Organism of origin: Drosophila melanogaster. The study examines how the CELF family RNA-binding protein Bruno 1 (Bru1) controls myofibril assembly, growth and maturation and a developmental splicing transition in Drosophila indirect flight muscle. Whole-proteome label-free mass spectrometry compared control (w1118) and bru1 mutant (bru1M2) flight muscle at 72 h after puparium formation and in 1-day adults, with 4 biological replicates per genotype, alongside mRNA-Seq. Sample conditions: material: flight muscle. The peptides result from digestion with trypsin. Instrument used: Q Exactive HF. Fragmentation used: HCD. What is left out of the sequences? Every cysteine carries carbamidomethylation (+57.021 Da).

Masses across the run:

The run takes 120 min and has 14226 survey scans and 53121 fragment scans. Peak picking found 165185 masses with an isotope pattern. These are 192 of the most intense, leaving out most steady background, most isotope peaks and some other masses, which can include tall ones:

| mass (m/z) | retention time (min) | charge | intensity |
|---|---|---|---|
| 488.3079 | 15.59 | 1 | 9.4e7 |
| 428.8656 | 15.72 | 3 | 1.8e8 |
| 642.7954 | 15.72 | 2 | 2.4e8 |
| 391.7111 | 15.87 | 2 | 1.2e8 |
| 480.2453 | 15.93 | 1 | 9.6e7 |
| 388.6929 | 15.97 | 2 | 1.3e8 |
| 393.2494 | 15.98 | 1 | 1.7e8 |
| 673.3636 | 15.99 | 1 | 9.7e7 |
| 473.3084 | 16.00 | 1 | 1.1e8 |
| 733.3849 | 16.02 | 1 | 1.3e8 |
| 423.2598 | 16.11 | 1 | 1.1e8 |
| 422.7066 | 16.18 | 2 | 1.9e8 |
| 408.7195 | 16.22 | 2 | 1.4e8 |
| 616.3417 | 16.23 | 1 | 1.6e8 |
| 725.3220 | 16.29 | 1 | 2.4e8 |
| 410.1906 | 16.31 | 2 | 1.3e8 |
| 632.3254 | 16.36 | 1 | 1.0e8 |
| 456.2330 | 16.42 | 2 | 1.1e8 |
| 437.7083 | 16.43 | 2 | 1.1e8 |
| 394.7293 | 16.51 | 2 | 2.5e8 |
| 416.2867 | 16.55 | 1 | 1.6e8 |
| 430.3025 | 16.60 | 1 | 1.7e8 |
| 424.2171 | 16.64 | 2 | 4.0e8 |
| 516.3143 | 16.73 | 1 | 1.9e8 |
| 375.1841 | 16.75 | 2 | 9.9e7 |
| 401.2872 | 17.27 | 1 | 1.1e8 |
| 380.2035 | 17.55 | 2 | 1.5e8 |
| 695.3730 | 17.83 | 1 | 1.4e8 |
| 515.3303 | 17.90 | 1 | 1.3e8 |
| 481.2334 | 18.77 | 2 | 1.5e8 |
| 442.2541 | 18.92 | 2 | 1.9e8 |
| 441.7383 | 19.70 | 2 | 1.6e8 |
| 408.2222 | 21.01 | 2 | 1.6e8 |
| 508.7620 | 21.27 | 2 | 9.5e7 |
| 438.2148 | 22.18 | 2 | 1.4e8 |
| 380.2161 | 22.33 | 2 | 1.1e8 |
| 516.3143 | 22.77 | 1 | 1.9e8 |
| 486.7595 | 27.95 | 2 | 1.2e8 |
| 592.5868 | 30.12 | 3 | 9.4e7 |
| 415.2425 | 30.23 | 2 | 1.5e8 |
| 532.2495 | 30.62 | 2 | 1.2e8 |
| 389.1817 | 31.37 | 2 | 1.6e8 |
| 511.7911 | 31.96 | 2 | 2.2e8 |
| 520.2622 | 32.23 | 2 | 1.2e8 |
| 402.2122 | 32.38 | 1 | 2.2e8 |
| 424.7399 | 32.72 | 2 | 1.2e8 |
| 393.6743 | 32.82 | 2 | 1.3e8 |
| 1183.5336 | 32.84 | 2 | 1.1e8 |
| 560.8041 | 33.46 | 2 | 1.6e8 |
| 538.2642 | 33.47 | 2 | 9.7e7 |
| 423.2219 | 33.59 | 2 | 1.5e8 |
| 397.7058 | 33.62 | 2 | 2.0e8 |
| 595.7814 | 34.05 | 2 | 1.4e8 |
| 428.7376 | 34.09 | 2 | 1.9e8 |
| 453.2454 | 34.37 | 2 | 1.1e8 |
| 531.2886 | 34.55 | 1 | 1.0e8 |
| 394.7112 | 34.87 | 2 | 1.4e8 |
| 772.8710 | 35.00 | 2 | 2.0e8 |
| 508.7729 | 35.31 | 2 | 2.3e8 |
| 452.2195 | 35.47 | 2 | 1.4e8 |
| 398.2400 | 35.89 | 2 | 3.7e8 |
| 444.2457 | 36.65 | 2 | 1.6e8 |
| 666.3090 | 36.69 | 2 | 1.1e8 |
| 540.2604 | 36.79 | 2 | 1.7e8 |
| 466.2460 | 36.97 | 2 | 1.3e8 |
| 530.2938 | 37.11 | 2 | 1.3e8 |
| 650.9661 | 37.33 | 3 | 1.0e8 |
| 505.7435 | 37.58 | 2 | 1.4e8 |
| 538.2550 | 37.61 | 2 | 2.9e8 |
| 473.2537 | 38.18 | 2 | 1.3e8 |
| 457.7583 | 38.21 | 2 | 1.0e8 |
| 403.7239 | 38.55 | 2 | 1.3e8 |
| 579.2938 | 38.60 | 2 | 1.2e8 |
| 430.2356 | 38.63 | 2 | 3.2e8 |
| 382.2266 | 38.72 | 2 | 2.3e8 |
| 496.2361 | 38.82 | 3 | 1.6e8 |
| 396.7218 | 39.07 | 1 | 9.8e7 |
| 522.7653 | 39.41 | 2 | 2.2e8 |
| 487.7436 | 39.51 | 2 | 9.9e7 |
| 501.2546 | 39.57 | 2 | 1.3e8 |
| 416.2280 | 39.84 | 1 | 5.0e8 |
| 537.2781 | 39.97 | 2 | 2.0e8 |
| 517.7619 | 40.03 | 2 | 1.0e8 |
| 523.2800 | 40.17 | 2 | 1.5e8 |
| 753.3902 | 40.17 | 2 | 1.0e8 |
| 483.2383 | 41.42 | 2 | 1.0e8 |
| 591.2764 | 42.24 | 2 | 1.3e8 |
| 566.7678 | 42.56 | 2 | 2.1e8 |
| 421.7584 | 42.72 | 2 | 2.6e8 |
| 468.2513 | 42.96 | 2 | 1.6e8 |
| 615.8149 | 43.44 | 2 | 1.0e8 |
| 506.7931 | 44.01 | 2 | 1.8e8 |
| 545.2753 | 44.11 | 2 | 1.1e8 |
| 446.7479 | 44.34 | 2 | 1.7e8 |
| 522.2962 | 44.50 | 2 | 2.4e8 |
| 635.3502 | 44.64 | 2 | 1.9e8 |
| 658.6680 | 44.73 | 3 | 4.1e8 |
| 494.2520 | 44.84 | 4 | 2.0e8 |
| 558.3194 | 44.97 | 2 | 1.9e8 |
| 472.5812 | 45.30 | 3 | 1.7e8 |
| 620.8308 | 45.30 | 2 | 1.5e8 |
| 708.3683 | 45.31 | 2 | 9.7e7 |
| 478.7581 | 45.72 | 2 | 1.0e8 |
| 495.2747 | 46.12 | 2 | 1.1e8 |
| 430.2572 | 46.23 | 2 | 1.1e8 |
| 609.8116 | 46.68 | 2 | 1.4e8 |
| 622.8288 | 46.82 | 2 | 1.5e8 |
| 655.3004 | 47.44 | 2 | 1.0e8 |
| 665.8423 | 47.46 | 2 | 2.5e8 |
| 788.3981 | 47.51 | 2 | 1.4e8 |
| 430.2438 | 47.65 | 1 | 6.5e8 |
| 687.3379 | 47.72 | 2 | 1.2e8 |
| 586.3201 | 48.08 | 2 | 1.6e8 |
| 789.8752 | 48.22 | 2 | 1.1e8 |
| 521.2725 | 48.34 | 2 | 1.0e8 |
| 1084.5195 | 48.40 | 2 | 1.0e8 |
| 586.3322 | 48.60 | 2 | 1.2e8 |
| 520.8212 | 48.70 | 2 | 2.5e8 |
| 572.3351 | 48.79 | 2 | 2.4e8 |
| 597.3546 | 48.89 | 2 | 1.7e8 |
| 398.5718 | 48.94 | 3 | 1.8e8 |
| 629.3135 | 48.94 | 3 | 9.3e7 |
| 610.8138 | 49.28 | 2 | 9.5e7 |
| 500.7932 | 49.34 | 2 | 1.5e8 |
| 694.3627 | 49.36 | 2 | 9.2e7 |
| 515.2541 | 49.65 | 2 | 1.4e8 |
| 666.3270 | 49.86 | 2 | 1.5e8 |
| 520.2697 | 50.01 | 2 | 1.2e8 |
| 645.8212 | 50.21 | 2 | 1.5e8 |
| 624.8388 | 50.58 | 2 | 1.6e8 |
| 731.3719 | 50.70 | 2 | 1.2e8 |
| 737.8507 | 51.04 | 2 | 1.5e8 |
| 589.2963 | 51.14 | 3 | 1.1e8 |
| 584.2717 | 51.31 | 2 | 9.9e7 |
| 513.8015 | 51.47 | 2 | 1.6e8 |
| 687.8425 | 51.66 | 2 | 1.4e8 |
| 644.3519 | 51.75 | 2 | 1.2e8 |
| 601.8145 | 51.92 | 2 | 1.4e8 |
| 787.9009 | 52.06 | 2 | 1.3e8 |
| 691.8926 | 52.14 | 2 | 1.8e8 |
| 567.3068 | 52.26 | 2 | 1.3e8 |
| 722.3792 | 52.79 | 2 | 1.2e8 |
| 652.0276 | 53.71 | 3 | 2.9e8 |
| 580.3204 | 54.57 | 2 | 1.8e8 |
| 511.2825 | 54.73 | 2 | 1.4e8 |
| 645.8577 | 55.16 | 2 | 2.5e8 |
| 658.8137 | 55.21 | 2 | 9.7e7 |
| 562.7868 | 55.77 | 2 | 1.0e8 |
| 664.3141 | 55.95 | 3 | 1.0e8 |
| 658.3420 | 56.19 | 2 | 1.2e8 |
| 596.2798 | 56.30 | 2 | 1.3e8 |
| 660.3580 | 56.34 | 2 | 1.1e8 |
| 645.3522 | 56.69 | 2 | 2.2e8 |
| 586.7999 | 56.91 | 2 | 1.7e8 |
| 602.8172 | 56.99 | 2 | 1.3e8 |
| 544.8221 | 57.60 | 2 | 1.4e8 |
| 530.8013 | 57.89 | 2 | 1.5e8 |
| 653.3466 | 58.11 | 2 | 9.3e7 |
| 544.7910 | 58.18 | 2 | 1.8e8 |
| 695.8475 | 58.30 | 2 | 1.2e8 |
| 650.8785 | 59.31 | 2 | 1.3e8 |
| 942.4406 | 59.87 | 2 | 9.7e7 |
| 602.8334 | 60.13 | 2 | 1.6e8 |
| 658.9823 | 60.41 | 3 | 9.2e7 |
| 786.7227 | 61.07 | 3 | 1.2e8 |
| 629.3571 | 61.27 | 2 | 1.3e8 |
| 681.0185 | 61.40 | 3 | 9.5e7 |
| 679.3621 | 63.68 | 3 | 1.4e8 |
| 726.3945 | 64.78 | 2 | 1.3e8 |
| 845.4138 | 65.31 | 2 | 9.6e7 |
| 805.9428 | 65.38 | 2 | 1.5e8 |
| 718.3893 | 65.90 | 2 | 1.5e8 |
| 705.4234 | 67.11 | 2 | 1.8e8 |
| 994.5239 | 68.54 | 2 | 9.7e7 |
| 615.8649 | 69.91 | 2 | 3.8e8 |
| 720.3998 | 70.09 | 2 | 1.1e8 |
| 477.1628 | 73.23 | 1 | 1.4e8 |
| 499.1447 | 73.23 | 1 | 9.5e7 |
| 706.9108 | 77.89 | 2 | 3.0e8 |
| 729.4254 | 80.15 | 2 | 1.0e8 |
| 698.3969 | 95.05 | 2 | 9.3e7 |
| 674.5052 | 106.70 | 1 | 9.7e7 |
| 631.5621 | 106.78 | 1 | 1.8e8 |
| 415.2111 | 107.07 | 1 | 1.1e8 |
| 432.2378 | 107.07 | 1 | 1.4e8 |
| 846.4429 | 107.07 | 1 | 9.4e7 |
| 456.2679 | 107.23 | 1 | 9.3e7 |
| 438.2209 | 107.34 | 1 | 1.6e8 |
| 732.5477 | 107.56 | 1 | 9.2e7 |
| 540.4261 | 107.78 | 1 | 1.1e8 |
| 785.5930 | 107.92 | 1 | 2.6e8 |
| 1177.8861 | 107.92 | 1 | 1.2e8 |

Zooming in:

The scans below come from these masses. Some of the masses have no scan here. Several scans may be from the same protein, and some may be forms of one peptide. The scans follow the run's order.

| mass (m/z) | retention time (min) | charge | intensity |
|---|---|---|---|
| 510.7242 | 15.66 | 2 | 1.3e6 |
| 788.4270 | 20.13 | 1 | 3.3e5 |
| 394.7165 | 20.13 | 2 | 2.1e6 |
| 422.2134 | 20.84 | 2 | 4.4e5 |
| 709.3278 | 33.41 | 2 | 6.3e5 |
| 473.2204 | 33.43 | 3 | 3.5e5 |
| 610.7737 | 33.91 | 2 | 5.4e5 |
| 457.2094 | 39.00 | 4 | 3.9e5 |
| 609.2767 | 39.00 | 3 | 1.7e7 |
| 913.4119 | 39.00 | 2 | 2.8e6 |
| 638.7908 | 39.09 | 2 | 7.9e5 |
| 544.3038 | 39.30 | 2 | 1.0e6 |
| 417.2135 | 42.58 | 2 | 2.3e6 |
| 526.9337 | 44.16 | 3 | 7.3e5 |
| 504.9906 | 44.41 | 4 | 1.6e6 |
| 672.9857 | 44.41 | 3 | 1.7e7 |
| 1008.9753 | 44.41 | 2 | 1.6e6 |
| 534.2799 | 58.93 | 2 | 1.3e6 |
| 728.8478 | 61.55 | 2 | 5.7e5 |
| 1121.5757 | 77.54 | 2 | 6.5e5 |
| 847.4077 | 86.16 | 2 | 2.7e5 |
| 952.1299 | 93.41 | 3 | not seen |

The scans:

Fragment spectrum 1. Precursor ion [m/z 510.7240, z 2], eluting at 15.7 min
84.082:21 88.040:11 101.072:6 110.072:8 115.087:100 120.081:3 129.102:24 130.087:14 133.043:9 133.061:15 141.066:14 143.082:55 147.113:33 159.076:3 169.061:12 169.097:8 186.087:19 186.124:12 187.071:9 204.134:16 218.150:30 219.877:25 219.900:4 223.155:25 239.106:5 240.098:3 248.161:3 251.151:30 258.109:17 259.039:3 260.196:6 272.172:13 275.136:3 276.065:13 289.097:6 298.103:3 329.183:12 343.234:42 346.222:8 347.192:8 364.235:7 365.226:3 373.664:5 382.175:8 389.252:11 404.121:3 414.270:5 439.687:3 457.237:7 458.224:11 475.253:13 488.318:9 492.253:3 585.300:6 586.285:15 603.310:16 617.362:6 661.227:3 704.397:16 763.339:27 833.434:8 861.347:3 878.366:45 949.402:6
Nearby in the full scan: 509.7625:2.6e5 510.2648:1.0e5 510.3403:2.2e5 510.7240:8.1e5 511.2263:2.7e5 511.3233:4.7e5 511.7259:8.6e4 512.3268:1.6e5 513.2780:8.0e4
Rank 1: AADCQQEAK (99%)
Labelled peaks: a2+ = 115.087; b2+ = 143.082; y7+ = 878.366; y1+ = 147.113; y2+ = 218.150; y6+ = 763.339; y1-H2O+ = 129.102; K-NH3 immonium = 84.082; b3+ = 258.109; y5+ = 603.310; y5-NH3+ = 586.285; y1-NH3+ = 130.087; y4+ = 475.253; internal-DC = 276.065; y3-H2O+ = 329.183; y4-NH3+ = 458.224; D immonium = 88.040; C(cam) immonium = 133.043; internal-AD = 187.071; y3+ = 347.192; y6++ = 382.175; y4-H2O+ = 457.237; Q immonium = 101.072; y8+ = 949.402; internal-CQ = 289.097; y5-H2O+ = 585.300; y6-NH3++ = 373.664; internal-AD-CO = 159.076; internal-DCQ = 404.121; b3-H2O+ = 240.098; y7++ = 439.687; y7-NH3+ = 861.347

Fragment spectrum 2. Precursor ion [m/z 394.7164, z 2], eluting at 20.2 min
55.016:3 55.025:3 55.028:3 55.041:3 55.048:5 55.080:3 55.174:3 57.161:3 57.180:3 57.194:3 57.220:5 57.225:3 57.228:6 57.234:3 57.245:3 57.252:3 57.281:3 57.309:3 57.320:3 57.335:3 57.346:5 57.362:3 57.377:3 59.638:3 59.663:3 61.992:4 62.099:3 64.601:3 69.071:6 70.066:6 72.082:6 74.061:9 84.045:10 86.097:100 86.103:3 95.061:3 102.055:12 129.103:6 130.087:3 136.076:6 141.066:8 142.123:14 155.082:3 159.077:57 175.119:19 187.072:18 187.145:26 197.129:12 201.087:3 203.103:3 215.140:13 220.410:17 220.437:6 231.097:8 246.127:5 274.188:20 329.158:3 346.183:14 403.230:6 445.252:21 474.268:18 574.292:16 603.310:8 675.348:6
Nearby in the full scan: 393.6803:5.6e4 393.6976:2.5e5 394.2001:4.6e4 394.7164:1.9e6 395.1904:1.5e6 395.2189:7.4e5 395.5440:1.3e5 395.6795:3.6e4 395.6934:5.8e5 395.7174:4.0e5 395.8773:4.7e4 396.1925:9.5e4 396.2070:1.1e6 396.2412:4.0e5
Rank 1: ITEVGNR (98%)
Labelled peaks: L/I immonium = 86.097; a2+ = 187.145; y4+ = 445.252; y1+ = 175.119; y5+ = 574.292; y3+ = 346.183; b2+ = 215.140; E immonium = 102.055; b2-H2O+ = 197.129; E-H2O immonium = 84.045; T immonium = 74.061; internal-TE = 231.097; V immonium = 72.082; y6+ = 675.348; internal-TE-CO = 203.103; y3-NH3+ = 329.158

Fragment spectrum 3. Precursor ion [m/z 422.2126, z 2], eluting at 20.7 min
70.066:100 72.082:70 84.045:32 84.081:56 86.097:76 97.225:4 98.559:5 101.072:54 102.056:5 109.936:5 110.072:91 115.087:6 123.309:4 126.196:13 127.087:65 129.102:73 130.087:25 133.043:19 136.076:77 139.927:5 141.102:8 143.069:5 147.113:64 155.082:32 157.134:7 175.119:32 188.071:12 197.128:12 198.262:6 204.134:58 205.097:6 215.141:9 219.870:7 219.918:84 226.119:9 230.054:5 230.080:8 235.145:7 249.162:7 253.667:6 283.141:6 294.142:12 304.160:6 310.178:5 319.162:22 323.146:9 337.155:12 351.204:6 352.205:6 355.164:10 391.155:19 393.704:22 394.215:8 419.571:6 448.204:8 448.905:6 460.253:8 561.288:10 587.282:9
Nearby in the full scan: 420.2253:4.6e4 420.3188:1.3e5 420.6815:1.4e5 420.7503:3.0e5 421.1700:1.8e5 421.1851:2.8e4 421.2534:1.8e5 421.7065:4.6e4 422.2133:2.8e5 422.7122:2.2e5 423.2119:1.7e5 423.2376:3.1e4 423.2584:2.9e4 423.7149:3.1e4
Rank 1: GPQLEDGK (99%)
Labelled peaks: P immonium = 70.066; L/I immonium = 86.097; y1-H2O+ = 129.102; a2+ = 127.087; y1+ = 147.113; y2+ = 204.134; K-NH3 immonium = 84.081; Q immonium = 101.072; b2+ = 155.082; E-H2O immonium = 84.045; y1-NH3+ = 130.087; y7++ = 393.704; y3+ = 319.162; y5+ = 561.288; y4+ = 448.204; b3+ = 283.141; E immonium = 102.056

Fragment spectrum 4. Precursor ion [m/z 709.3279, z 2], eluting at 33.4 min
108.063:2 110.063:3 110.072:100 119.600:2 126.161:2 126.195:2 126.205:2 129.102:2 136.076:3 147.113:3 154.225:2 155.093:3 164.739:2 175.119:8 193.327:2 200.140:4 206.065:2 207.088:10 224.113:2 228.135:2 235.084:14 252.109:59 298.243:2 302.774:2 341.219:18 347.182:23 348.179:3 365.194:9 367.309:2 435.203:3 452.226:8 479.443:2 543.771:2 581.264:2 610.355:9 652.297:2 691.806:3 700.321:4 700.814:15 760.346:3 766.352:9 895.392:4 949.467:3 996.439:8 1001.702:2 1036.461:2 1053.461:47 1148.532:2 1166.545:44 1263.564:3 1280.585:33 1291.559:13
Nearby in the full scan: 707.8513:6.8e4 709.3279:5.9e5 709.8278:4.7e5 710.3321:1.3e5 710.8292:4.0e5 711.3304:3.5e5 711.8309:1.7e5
Rank 1: HNIGTENAENYR (99%)
Labelled peaks: H immonium = 110.072; b2+ = 252.109; y9+ = 1053.461; y10+ = 1166.545; y11+ = 1280.585; b3-H2O+ = 347.182; precursor-NH3++ = 700.814; b2-NH3+ = 235.084; b3+ = 365.194; b7+ = 766.352; y8+ = 996.439; y3+ = 452.226; y1+ = 175.119; precursor-H2O++ = 700.321; internal-NI-CO = 200.140; y7+ = 895.392; y3-NH3+ = 435.203; Y immonium = 136.076; y11-NH3+ = 1263.564; y4+ = 581.264; a2+ = 224.113; internal-NI = 228.135; y10-H2O+ = 1148.532

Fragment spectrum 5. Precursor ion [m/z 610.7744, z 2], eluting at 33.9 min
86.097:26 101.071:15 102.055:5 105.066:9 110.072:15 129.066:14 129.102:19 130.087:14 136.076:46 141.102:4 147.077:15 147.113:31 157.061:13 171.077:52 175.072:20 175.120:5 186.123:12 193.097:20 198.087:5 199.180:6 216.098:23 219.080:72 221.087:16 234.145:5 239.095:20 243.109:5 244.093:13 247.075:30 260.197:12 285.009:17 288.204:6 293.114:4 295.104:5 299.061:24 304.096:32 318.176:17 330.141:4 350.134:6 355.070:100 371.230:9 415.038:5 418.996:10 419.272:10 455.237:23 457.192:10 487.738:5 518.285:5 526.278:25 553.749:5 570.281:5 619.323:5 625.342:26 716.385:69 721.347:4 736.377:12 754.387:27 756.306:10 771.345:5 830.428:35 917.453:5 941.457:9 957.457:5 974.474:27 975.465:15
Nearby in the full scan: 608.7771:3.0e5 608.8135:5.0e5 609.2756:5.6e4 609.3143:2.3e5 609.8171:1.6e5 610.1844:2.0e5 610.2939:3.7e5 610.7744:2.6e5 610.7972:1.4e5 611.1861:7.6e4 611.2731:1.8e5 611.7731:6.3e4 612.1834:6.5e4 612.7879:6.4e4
Rank 1: DMGYEVAHNGK (99%)
Labelled peaks: a2+ = 219.080; Y immonium = 136.076; b3+ = 304.096; y1+ = 147.113; b2+ = 247.075; y9+ = 974.474; y7+ = 754.387; y6+ = 625.342; y5+ = 526.278; y4+ = 455.237; y1-H2O+ = 129.102; y3+ = 318.176; H immonium = 110.072; y1-NH3+ = 130.087; y7-H2O+ = 736.377; y2-H2O+ = 186.123; internal-GYE = 350.134; E immonium = 102.055; y9++ = 487.738; y8+ = 917.453

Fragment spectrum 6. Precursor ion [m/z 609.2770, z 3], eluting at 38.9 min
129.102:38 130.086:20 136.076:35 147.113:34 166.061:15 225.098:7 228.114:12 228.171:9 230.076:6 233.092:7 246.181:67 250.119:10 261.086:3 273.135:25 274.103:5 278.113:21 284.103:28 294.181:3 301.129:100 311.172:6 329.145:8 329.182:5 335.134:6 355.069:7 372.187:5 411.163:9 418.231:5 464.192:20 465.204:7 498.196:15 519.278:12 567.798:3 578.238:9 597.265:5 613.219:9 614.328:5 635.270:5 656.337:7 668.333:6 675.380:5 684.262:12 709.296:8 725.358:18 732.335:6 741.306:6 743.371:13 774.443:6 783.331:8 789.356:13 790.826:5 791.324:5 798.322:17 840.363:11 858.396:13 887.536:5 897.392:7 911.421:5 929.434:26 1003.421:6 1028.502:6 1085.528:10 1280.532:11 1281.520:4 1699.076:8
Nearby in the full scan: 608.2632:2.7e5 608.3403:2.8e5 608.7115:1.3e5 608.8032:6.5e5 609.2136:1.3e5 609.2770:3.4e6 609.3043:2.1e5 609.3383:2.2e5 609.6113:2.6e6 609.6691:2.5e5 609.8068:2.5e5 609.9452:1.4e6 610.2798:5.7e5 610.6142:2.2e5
Rank 1: YHYNYGVADSHTGDVK (99%)
Labelled peaks: b2+ = 301.129; y2+ = 246.181; y1-H2O+ = 129.102; Y immonium = 136.076; y1+ = 147.113; y9+ = 929.434; a2+ = 273.135; internal-YN = 278.113; y1-NH3+ = 130.086; b3+ = 464.192; y7-H2O+ = 725.358; b6+ = 798.322; internal-YNYG = 498.196; y8+ = 858.396; y7+ = 743.371; y5+ = 519.278; b15++ = 840.363; y11+ = 1085.528; internal-YN-CO = 250.119; b4+ = 578.238; internal-ADSH = 411.163; y2-H2O+ = 228.171; internal-SH = 225.098; y6+ = 656.337; b7+ = 897.392; internal-NYG = 335.134; y10+ = 1028.502; b5+ = 741.306; y4+ = 418.231; b14++ isotope = 791.324; y7++ = 372.187; y9-H2O+ = 911.421; internal-ADS = 274.103; b14++ = 790.826

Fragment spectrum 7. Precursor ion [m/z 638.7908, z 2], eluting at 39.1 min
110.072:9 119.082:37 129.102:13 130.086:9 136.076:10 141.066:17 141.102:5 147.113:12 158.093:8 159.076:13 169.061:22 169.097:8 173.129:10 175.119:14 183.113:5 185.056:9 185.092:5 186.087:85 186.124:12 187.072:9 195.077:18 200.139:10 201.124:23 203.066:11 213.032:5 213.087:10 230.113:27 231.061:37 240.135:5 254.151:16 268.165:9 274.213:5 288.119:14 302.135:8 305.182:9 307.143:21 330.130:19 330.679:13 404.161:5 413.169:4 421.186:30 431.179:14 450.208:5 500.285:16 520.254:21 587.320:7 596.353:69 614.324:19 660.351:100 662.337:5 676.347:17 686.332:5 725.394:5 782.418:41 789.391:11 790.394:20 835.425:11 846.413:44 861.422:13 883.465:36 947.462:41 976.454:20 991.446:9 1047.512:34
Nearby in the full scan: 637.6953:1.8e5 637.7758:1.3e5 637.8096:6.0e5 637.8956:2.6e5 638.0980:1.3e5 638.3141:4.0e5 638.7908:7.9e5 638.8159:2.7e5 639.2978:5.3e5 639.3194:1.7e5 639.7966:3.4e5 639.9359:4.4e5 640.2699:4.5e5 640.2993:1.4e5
Rank 1: DDVTGEPLM(+15.99)QR (90%)
Labelled peaks: y5+ = 660.351; y5-CH4SO+ = 596.353; y7+ = 846.413; y7-CH4SO+ = 782.418; y8+ = 947.462; b2+ = 231.061; y8-CH4SO+ = 883.465; b3+ = 330.130; y1+ = 175.119; internal-TGE = 288.119; b4+ = 431.179; y5++ = 330.679; a2+ = 203.066; y6+ = 789.391; a3+ = 302.135; y1-NH3+ = 158.093; y6-CH4SO+ = 725.394; b4-H2O+ = 413.169
Further peaks fit a co-eluting peptide: ANIDANGVVNCK, 2+, precursor 637.81. Ions: y1+ = 147.113; b2+ = 186.087; y2+ = 307.143; y3+ = 421.186; y4+ = 520.254; y6+ = 676.347; y8+ = 861.422; y9+ = 976.454

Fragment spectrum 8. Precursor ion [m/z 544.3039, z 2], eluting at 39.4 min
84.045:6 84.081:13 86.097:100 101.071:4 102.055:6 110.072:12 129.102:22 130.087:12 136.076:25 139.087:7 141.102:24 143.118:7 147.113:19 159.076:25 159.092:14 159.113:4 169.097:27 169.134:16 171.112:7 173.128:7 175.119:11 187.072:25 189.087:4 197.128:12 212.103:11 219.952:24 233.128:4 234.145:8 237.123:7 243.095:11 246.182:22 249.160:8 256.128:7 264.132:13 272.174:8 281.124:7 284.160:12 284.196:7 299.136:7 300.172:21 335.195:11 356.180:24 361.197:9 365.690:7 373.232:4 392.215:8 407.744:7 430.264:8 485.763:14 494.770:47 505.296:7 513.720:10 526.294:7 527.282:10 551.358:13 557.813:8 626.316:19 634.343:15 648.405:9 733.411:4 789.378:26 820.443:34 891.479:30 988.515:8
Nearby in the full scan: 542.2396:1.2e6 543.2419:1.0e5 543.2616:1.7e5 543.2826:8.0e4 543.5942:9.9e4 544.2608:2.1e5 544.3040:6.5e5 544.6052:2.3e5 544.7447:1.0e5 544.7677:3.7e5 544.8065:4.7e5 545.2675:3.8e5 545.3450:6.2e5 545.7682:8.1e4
Rank 1: VPASVEITGSK (99%)
Labelled peaks: L/I immonium = 86.097; y10++ = 494.770; y8+ = 820.443; y9+ = 891.479; y1-H2O+ = 129.102; y1+ = 147.113; a2+ = 169.134; y6+ = 634.343; y10-H2O++ = 485.763; K-NH3 immonium = 84.081; y1-NH3+ = 130.087; b2+ = 197.128; y2+ = 234.145; y4+ = 392.215; y5+ = 505.296; internal-PAS = 256.128; E-H2O immonium = 84.045; E immonium = 102.055; y7+ = 733.411

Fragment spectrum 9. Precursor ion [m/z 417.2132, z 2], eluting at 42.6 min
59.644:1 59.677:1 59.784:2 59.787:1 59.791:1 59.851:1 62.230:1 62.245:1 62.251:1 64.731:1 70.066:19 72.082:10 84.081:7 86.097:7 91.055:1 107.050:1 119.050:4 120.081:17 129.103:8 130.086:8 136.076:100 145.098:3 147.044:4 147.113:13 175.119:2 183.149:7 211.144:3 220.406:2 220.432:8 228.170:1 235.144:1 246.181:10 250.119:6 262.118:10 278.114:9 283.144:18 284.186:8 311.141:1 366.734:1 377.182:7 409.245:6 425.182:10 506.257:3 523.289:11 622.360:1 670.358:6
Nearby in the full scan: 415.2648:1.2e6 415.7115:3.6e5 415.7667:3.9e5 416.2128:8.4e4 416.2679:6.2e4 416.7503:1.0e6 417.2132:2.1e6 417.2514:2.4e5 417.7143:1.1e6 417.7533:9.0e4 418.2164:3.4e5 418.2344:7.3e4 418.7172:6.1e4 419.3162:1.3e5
Rank 1: ESAHYVK (30%)
Labelled peaks: Y immonium = 136.076; y1+ = 147.113; y2+ = 246.181; b4+ = 425.182; V immonium = 72.082; y1-H2O+ = 129.103; y1-NH3+ = 130.086; K-NH3 immonium = 84.081; y3+ = 409.245; y2-H2O+ = 228.170

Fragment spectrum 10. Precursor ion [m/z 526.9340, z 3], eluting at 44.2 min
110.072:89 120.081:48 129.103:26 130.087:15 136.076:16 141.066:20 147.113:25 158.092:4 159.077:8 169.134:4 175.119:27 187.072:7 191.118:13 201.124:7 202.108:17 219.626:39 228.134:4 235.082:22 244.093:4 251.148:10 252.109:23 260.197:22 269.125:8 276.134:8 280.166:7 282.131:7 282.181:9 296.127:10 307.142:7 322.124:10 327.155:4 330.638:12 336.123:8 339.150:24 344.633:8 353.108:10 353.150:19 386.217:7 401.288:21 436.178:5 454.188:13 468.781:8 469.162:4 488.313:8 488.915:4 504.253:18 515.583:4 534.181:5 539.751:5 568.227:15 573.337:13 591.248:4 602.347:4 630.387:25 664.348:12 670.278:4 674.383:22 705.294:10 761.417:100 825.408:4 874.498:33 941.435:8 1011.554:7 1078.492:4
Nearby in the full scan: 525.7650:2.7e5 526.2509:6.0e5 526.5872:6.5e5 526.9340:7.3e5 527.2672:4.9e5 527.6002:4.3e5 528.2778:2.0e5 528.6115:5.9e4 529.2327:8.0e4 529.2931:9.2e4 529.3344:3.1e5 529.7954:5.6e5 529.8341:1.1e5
Rank 1: NHGCVHISTGDILR (99%)
Labelled peaks: y7+ = 761.417; H immonium = 110.072; y8+ = 874.498; y1+ = 175.119; b2+ = 252.109; y6+ = 674.383; b4++ = 235.082; y3+ = 401.288; internal-TG-H2O = 141.066; b6++ = 353.150; b5+ = 568.227; y5+ = 573.337; internal-HGCV = 454.188; y12++ = 664.348; b6+ = 705.294; b6-NH3++ = 344.633; internal-TG = 159.077; y9+ = 1011.554; internal-IS = 201.124; b4+ = 469.162; y13+++ = 488.915; y1-NH3+ = 158.092

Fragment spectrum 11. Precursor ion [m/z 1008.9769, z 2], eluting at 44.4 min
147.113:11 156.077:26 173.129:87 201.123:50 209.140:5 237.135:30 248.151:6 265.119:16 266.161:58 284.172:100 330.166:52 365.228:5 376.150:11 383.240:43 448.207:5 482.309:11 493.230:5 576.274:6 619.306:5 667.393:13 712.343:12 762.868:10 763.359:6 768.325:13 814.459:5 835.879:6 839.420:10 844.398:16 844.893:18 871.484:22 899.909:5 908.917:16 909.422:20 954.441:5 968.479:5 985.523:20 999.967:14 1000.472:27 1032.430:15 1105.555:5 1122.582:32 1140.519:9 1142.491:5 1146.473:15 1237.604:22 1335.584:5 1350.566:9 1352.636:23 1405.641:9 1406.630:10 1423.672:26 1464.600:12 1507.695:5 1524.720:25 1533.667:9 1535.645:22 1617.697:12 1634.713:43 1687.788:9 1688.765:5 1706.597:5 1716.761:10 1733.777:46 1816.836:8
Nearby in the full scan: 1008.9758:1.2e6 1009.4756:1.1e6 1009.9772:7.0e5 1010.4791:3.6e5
Rank 1: TVEYTADDHNGFNAVVHK (99%)
Labelled peaks: y2+ = 284.172; a2+ = 173.129; y2-H2O+ = 266.161; b3+ = 330.166; b2+ = 201.123; b16+ = 1733.777; y3+ = 383.240; b15+ = 1634.713; y10+ = 1122.582; internal-VH = 237.135; precursor-NH3++ = 1000.472; y13+ = 1423.672; y14+ = 1524.720; y12+ = 1352.636; b14+ = 1535.645; y8+ = 871.484; y11+ = 1237.604; y9+ = 985.523; y16++ isotope = 909.422; y15++ isotope = 844.893; internal-YT = 265.119; y16++ = 908.917; y15++ = 844.398; b9+ = 1032.430; b10+ = 1146.473; precursor-H2O++ = 999.967; y6+ = 667.393; b14++ = 768.325; b15-NH3+ = 1617.697; y13++ = 712.343; b13+ = 1464.600; y1+ = 147.113; y4+ = 482.309; b16-NH3+ = 1716.761; y14++ = 762.868; y15+ = 1687.788; b12+ = 1350.566; y16+ = 1816.836; y15-NH3++ = 835.879; y3-H2O+ = 365.228; y16-H2O++ = 899.909; y10-NH3+ = 1105.555; b4+ = 493.230; y14-NH3+ = 1507.695; internal-VH-CO = 209.140; y7+ = 814.459; y11++ = 619.306

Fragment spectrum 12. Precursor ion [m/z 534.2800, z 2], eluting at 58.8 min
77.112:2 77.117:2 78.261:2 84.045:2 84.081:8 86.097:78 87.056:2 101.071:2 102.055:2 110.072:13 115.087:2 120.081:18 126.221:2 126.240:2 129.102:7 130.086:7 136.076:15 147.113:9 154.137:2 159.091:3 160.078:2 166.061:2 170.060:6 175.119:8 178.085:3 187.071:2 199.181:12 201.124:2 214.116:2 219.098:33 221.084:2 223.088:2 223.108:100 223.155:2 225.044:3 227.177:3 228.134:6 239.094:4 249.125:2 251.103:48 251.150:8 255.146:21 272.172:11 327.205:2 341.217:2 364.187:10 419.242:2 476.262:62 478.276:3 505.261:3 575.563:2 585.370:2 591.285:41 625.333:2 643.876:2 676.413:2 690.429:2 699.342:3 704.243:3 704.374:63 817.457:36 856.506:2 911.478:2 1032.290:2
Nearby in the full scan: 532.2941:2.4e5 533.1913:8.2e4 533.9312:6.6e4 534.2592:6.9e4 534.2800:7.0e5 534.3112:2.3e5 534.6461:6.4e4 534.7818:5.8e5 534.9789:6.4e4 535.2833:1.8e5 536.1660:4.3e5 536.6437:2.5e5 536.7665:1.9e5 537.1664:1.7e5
Rank 1: SYILDGFPR (99%)
Labelled peaks: a2+ = 223.108; L/I immonium = 86.097; y6+ = 704.374; y4+ = 476.262; b2+ = 251.103; y5+ = 591.285; y7+ = 817.457; y2-NH3+ = 255.146; F immonium = 120.081; Y immonium = 136.076; internal-IL-CO = 199.181; y2+ = 272.172; b3+ = 364.187; y1+ = 175.119; internal-IL = 227.177; y3+ = 419.242

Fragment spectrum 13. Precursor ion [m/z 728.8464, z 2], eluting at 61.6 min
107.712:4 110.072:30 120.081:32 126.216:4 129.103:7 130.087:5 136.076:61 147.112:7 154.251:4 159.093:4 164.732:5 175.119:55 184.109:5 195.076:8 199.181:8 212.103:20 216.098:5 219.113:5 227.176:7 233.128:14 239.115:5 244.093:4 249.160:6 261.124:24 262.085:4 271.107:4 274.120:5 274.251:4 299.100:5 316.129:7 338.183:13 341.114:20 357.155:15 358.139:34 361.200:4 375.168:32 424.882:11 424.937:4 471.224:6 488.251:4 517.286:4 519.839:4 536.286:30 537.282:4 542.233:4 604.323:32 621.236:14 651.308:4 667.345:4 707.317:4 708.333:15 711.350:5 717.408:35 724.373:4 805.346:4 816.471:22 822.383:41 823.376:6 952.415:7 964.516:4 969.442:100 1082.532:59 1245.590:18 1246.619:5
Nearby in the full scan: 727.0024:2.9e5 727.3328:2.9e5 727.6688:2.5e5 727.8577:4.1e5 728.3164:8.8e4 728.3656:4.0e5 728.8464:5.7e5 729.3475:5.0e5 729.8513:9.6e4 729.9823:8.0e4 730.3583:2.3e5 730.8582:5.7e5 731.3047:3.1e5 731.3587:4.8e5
Rank 1: NPYLFNGDFVDR (99%)
Labelled peaks: y8+ = 969.442; Y immonium = 136.076; y9+ = 1082.532; y1+ = 175.119; y7+ = 822.383; b3-NH3+ = 358.139; b3+ = 375.168; F immonium = 120.081; y4+ = 536.286; internal-PY = 261.124; b2+ = 212.103; y10+ = 1245.590; y6+ = 708.333; b3-H2O+ = 357.155; internal-PY-CO = 233.128; b2-NH3+ = 195.076; y8-NH3+ = 952.415; b4-NH3+ = 471.224; a2+ = 184.109; b4+ = 488.251; y5+ = 651.308; y7-NH3+ = 805.346

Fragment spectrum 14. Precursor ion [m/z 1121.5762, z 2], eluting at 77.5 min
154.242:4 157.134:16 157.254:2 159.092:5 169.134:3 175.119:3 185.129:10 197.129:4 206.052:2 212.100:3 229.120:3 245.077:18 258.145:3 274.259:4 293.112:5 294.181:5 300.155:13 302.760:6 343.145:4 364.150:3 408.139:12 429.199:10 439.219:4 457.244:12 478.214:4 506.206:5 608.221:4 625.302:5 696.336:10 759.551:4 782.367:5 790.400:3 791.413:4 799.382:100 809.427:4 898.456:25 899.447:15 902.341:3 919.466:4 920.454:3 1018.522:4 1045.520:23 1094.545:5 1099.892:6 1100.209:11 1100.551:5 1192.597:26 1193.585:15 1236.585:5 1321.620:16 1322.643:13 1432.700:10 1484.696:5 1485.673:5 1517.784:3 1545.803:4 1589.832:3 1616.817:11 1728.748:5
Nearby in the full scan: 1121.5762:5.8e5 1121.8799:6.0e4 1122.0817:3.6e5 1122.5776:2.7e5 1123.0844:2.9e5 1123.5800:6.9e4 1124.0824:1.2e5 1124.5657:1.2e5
Rank 1: RLELYDEVMSPVIAWYEK via the M+1 peak (90%)
Labelled peaks: b14+ = 1616.817; y5+ = 696.336; b12+ = 1432.700; b10+ = 1236.585; W immonium = 159.092; y4+ = 625.302; b13+ = 1545.803; y6+ = 809.427; b8+ = 1018.522; y6-H2O+ = 791.413; y3+ = 439.219; b7+ = 919.466; y2-H2O+ = 258.145; b6+ = 790.400

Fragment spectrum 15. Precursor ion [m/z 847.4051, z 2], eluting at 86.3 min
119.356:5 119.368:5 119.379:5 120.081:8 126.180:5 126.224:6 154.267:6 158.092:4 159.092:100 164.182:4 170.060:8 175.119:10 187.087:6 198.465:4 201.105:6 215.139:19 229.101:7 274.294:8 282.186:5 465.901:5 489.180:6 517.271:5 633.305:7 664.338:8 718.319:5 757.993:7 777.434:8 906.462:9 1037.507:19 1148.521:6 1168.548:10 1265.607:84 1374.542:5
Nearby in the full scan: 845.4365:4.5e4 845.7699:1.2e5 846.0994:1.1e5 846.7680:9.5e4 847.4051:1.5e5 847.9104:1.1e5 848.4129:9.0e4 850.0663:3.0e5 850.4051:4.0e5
Rank 1: EIWPMMELFLNDR (99%)
Labelled peaks: W immonium = 159.092; y10+ = 1265.607; a2+ = 215.139; y8+ = 1037.507; y1+ = 175.119; y9+ = 1168.548; y7+ = 906.462; F immonium = 120.081; y5+ = 664.338; y6+ = 777.434; internal-PM = 229.101; y10++ = 633.305; internal-PMME = 489.180; internal-PM-CO = 201.105; y4+ = 517.271; y1-NH3+ = 158.092

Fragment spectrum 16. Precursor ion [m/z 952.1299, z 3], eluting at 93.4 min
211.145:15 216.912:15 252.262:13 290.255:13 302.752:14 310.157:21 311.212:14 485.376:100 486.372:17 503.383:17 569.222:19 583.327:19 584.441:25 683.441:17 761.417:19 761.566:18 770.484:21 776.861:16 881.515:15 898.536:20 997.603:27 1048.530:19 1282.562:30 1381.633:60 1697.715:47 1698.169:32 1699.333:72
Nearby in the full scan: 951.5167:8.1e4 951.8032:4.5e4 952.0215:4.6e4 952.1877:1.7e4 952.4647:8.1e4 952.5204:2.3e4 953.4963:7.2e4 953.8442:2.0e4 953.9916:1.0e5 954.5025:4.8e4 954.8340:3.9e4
Rank 1: unassigned

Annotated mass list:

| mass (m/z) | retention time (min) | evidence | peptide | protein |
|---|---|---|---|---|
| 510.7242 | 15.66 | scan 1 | AADCQQEAK | PpD3 |
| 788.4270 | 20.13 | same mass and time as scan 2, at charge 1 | ITEVGNR | Ak3 |
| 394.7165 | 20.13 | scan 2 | ITEVGNR | Ak3 |
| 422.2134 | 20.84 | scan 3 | GPQLEDGK | PpD3 |
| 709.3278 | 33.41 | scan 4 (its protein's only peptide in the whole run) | HNIGTENAENYR | Uncharacterized protein (A8JNV2) (rests on one peptide) |
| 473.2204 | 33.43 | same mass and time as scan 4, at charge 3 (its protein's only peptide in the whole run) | HNIGTENAENYR | Uncharacterized protein (A8JNV2) (rests on one peptide) |
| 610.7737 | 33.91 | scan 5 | DMGYEVAHNGK | PpD3 |
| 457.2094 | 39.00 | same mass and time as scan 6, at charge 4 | YHYNYGVADSHTGDVK | a variant or close relative of GEO11286p1 (Q5U126) |
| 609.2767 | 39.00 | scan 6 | YHYNYGVADSHTGDVK | a variant or close relative of GEO11286p1 (Q5U126) |
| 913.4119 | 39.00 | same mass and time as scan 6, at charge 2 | YHYNYGVADSHTGDVK | a variant or close relative of GEO11286p1 (Q5U126) |
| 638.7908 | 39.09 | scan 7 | DDVTGEPLM(+15.99)QR | Ak3 |
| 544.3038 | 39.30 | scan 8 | VPASVEITGSK | PpD3 |
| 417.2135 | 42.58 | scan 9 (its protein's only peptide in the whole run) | ESAHYVK (only a guess) | LD41978p (Q9VHJ7), if the peptide is right (rests on one peptide) |
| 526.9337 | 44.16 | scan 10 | NHGCVHISTGDILR | Ak3 |
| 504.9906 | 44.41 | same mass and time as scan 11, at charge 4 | TVEYTADDHNGFNAVVHK | a variant or close relative of GEO11286p1 (Q5U126) |
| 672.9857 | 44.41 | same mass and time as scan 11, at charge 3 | TVEYTADDHNGFNAVVHK | a variant or close relative of GEO11286p1 (Q5U126) |
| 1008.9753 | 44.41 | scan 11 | TVEYTADDHNGFNAVVHK | a variant or close relative of GEO11286p1 (Q5U126) |
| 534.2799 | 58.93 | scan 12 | SYILDGFPR | Ak3 |
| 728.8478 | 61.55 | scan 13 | NPYLFNGDFVDR | PpD3 |
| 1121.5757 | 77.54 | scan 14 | RLELYDEVMSPVIAWYEK via the M+1 peak | Ak3 |
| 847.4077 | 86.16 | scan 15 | EIWPMMELFLNDR | Ak3 |
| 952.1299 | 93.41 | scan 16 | not assigned | - |

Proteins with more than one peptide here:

- Scans 1, 3, 5, 8 and 13: 5 peptides of protein-serine/threonine phosphatase (PpD3, Q9VH81). These scans cover residues 11-30, 200-207, 286-297 and 453-463 of its 520 residues.
- Scans 2, 7, 10, 12, 14 and 15: 6 peptides of GTP:AMP phosphotransferase, mitochondrial (Ak3, Q9VGU6). These scans cover residues 28-41, 77-92, 149-159, 170-187 and 201-213 of its 216 residues.
- Scans 6 and 11: 2 peptides of GEO11286p1 (CG7072, Q5U126) or of its close relatives.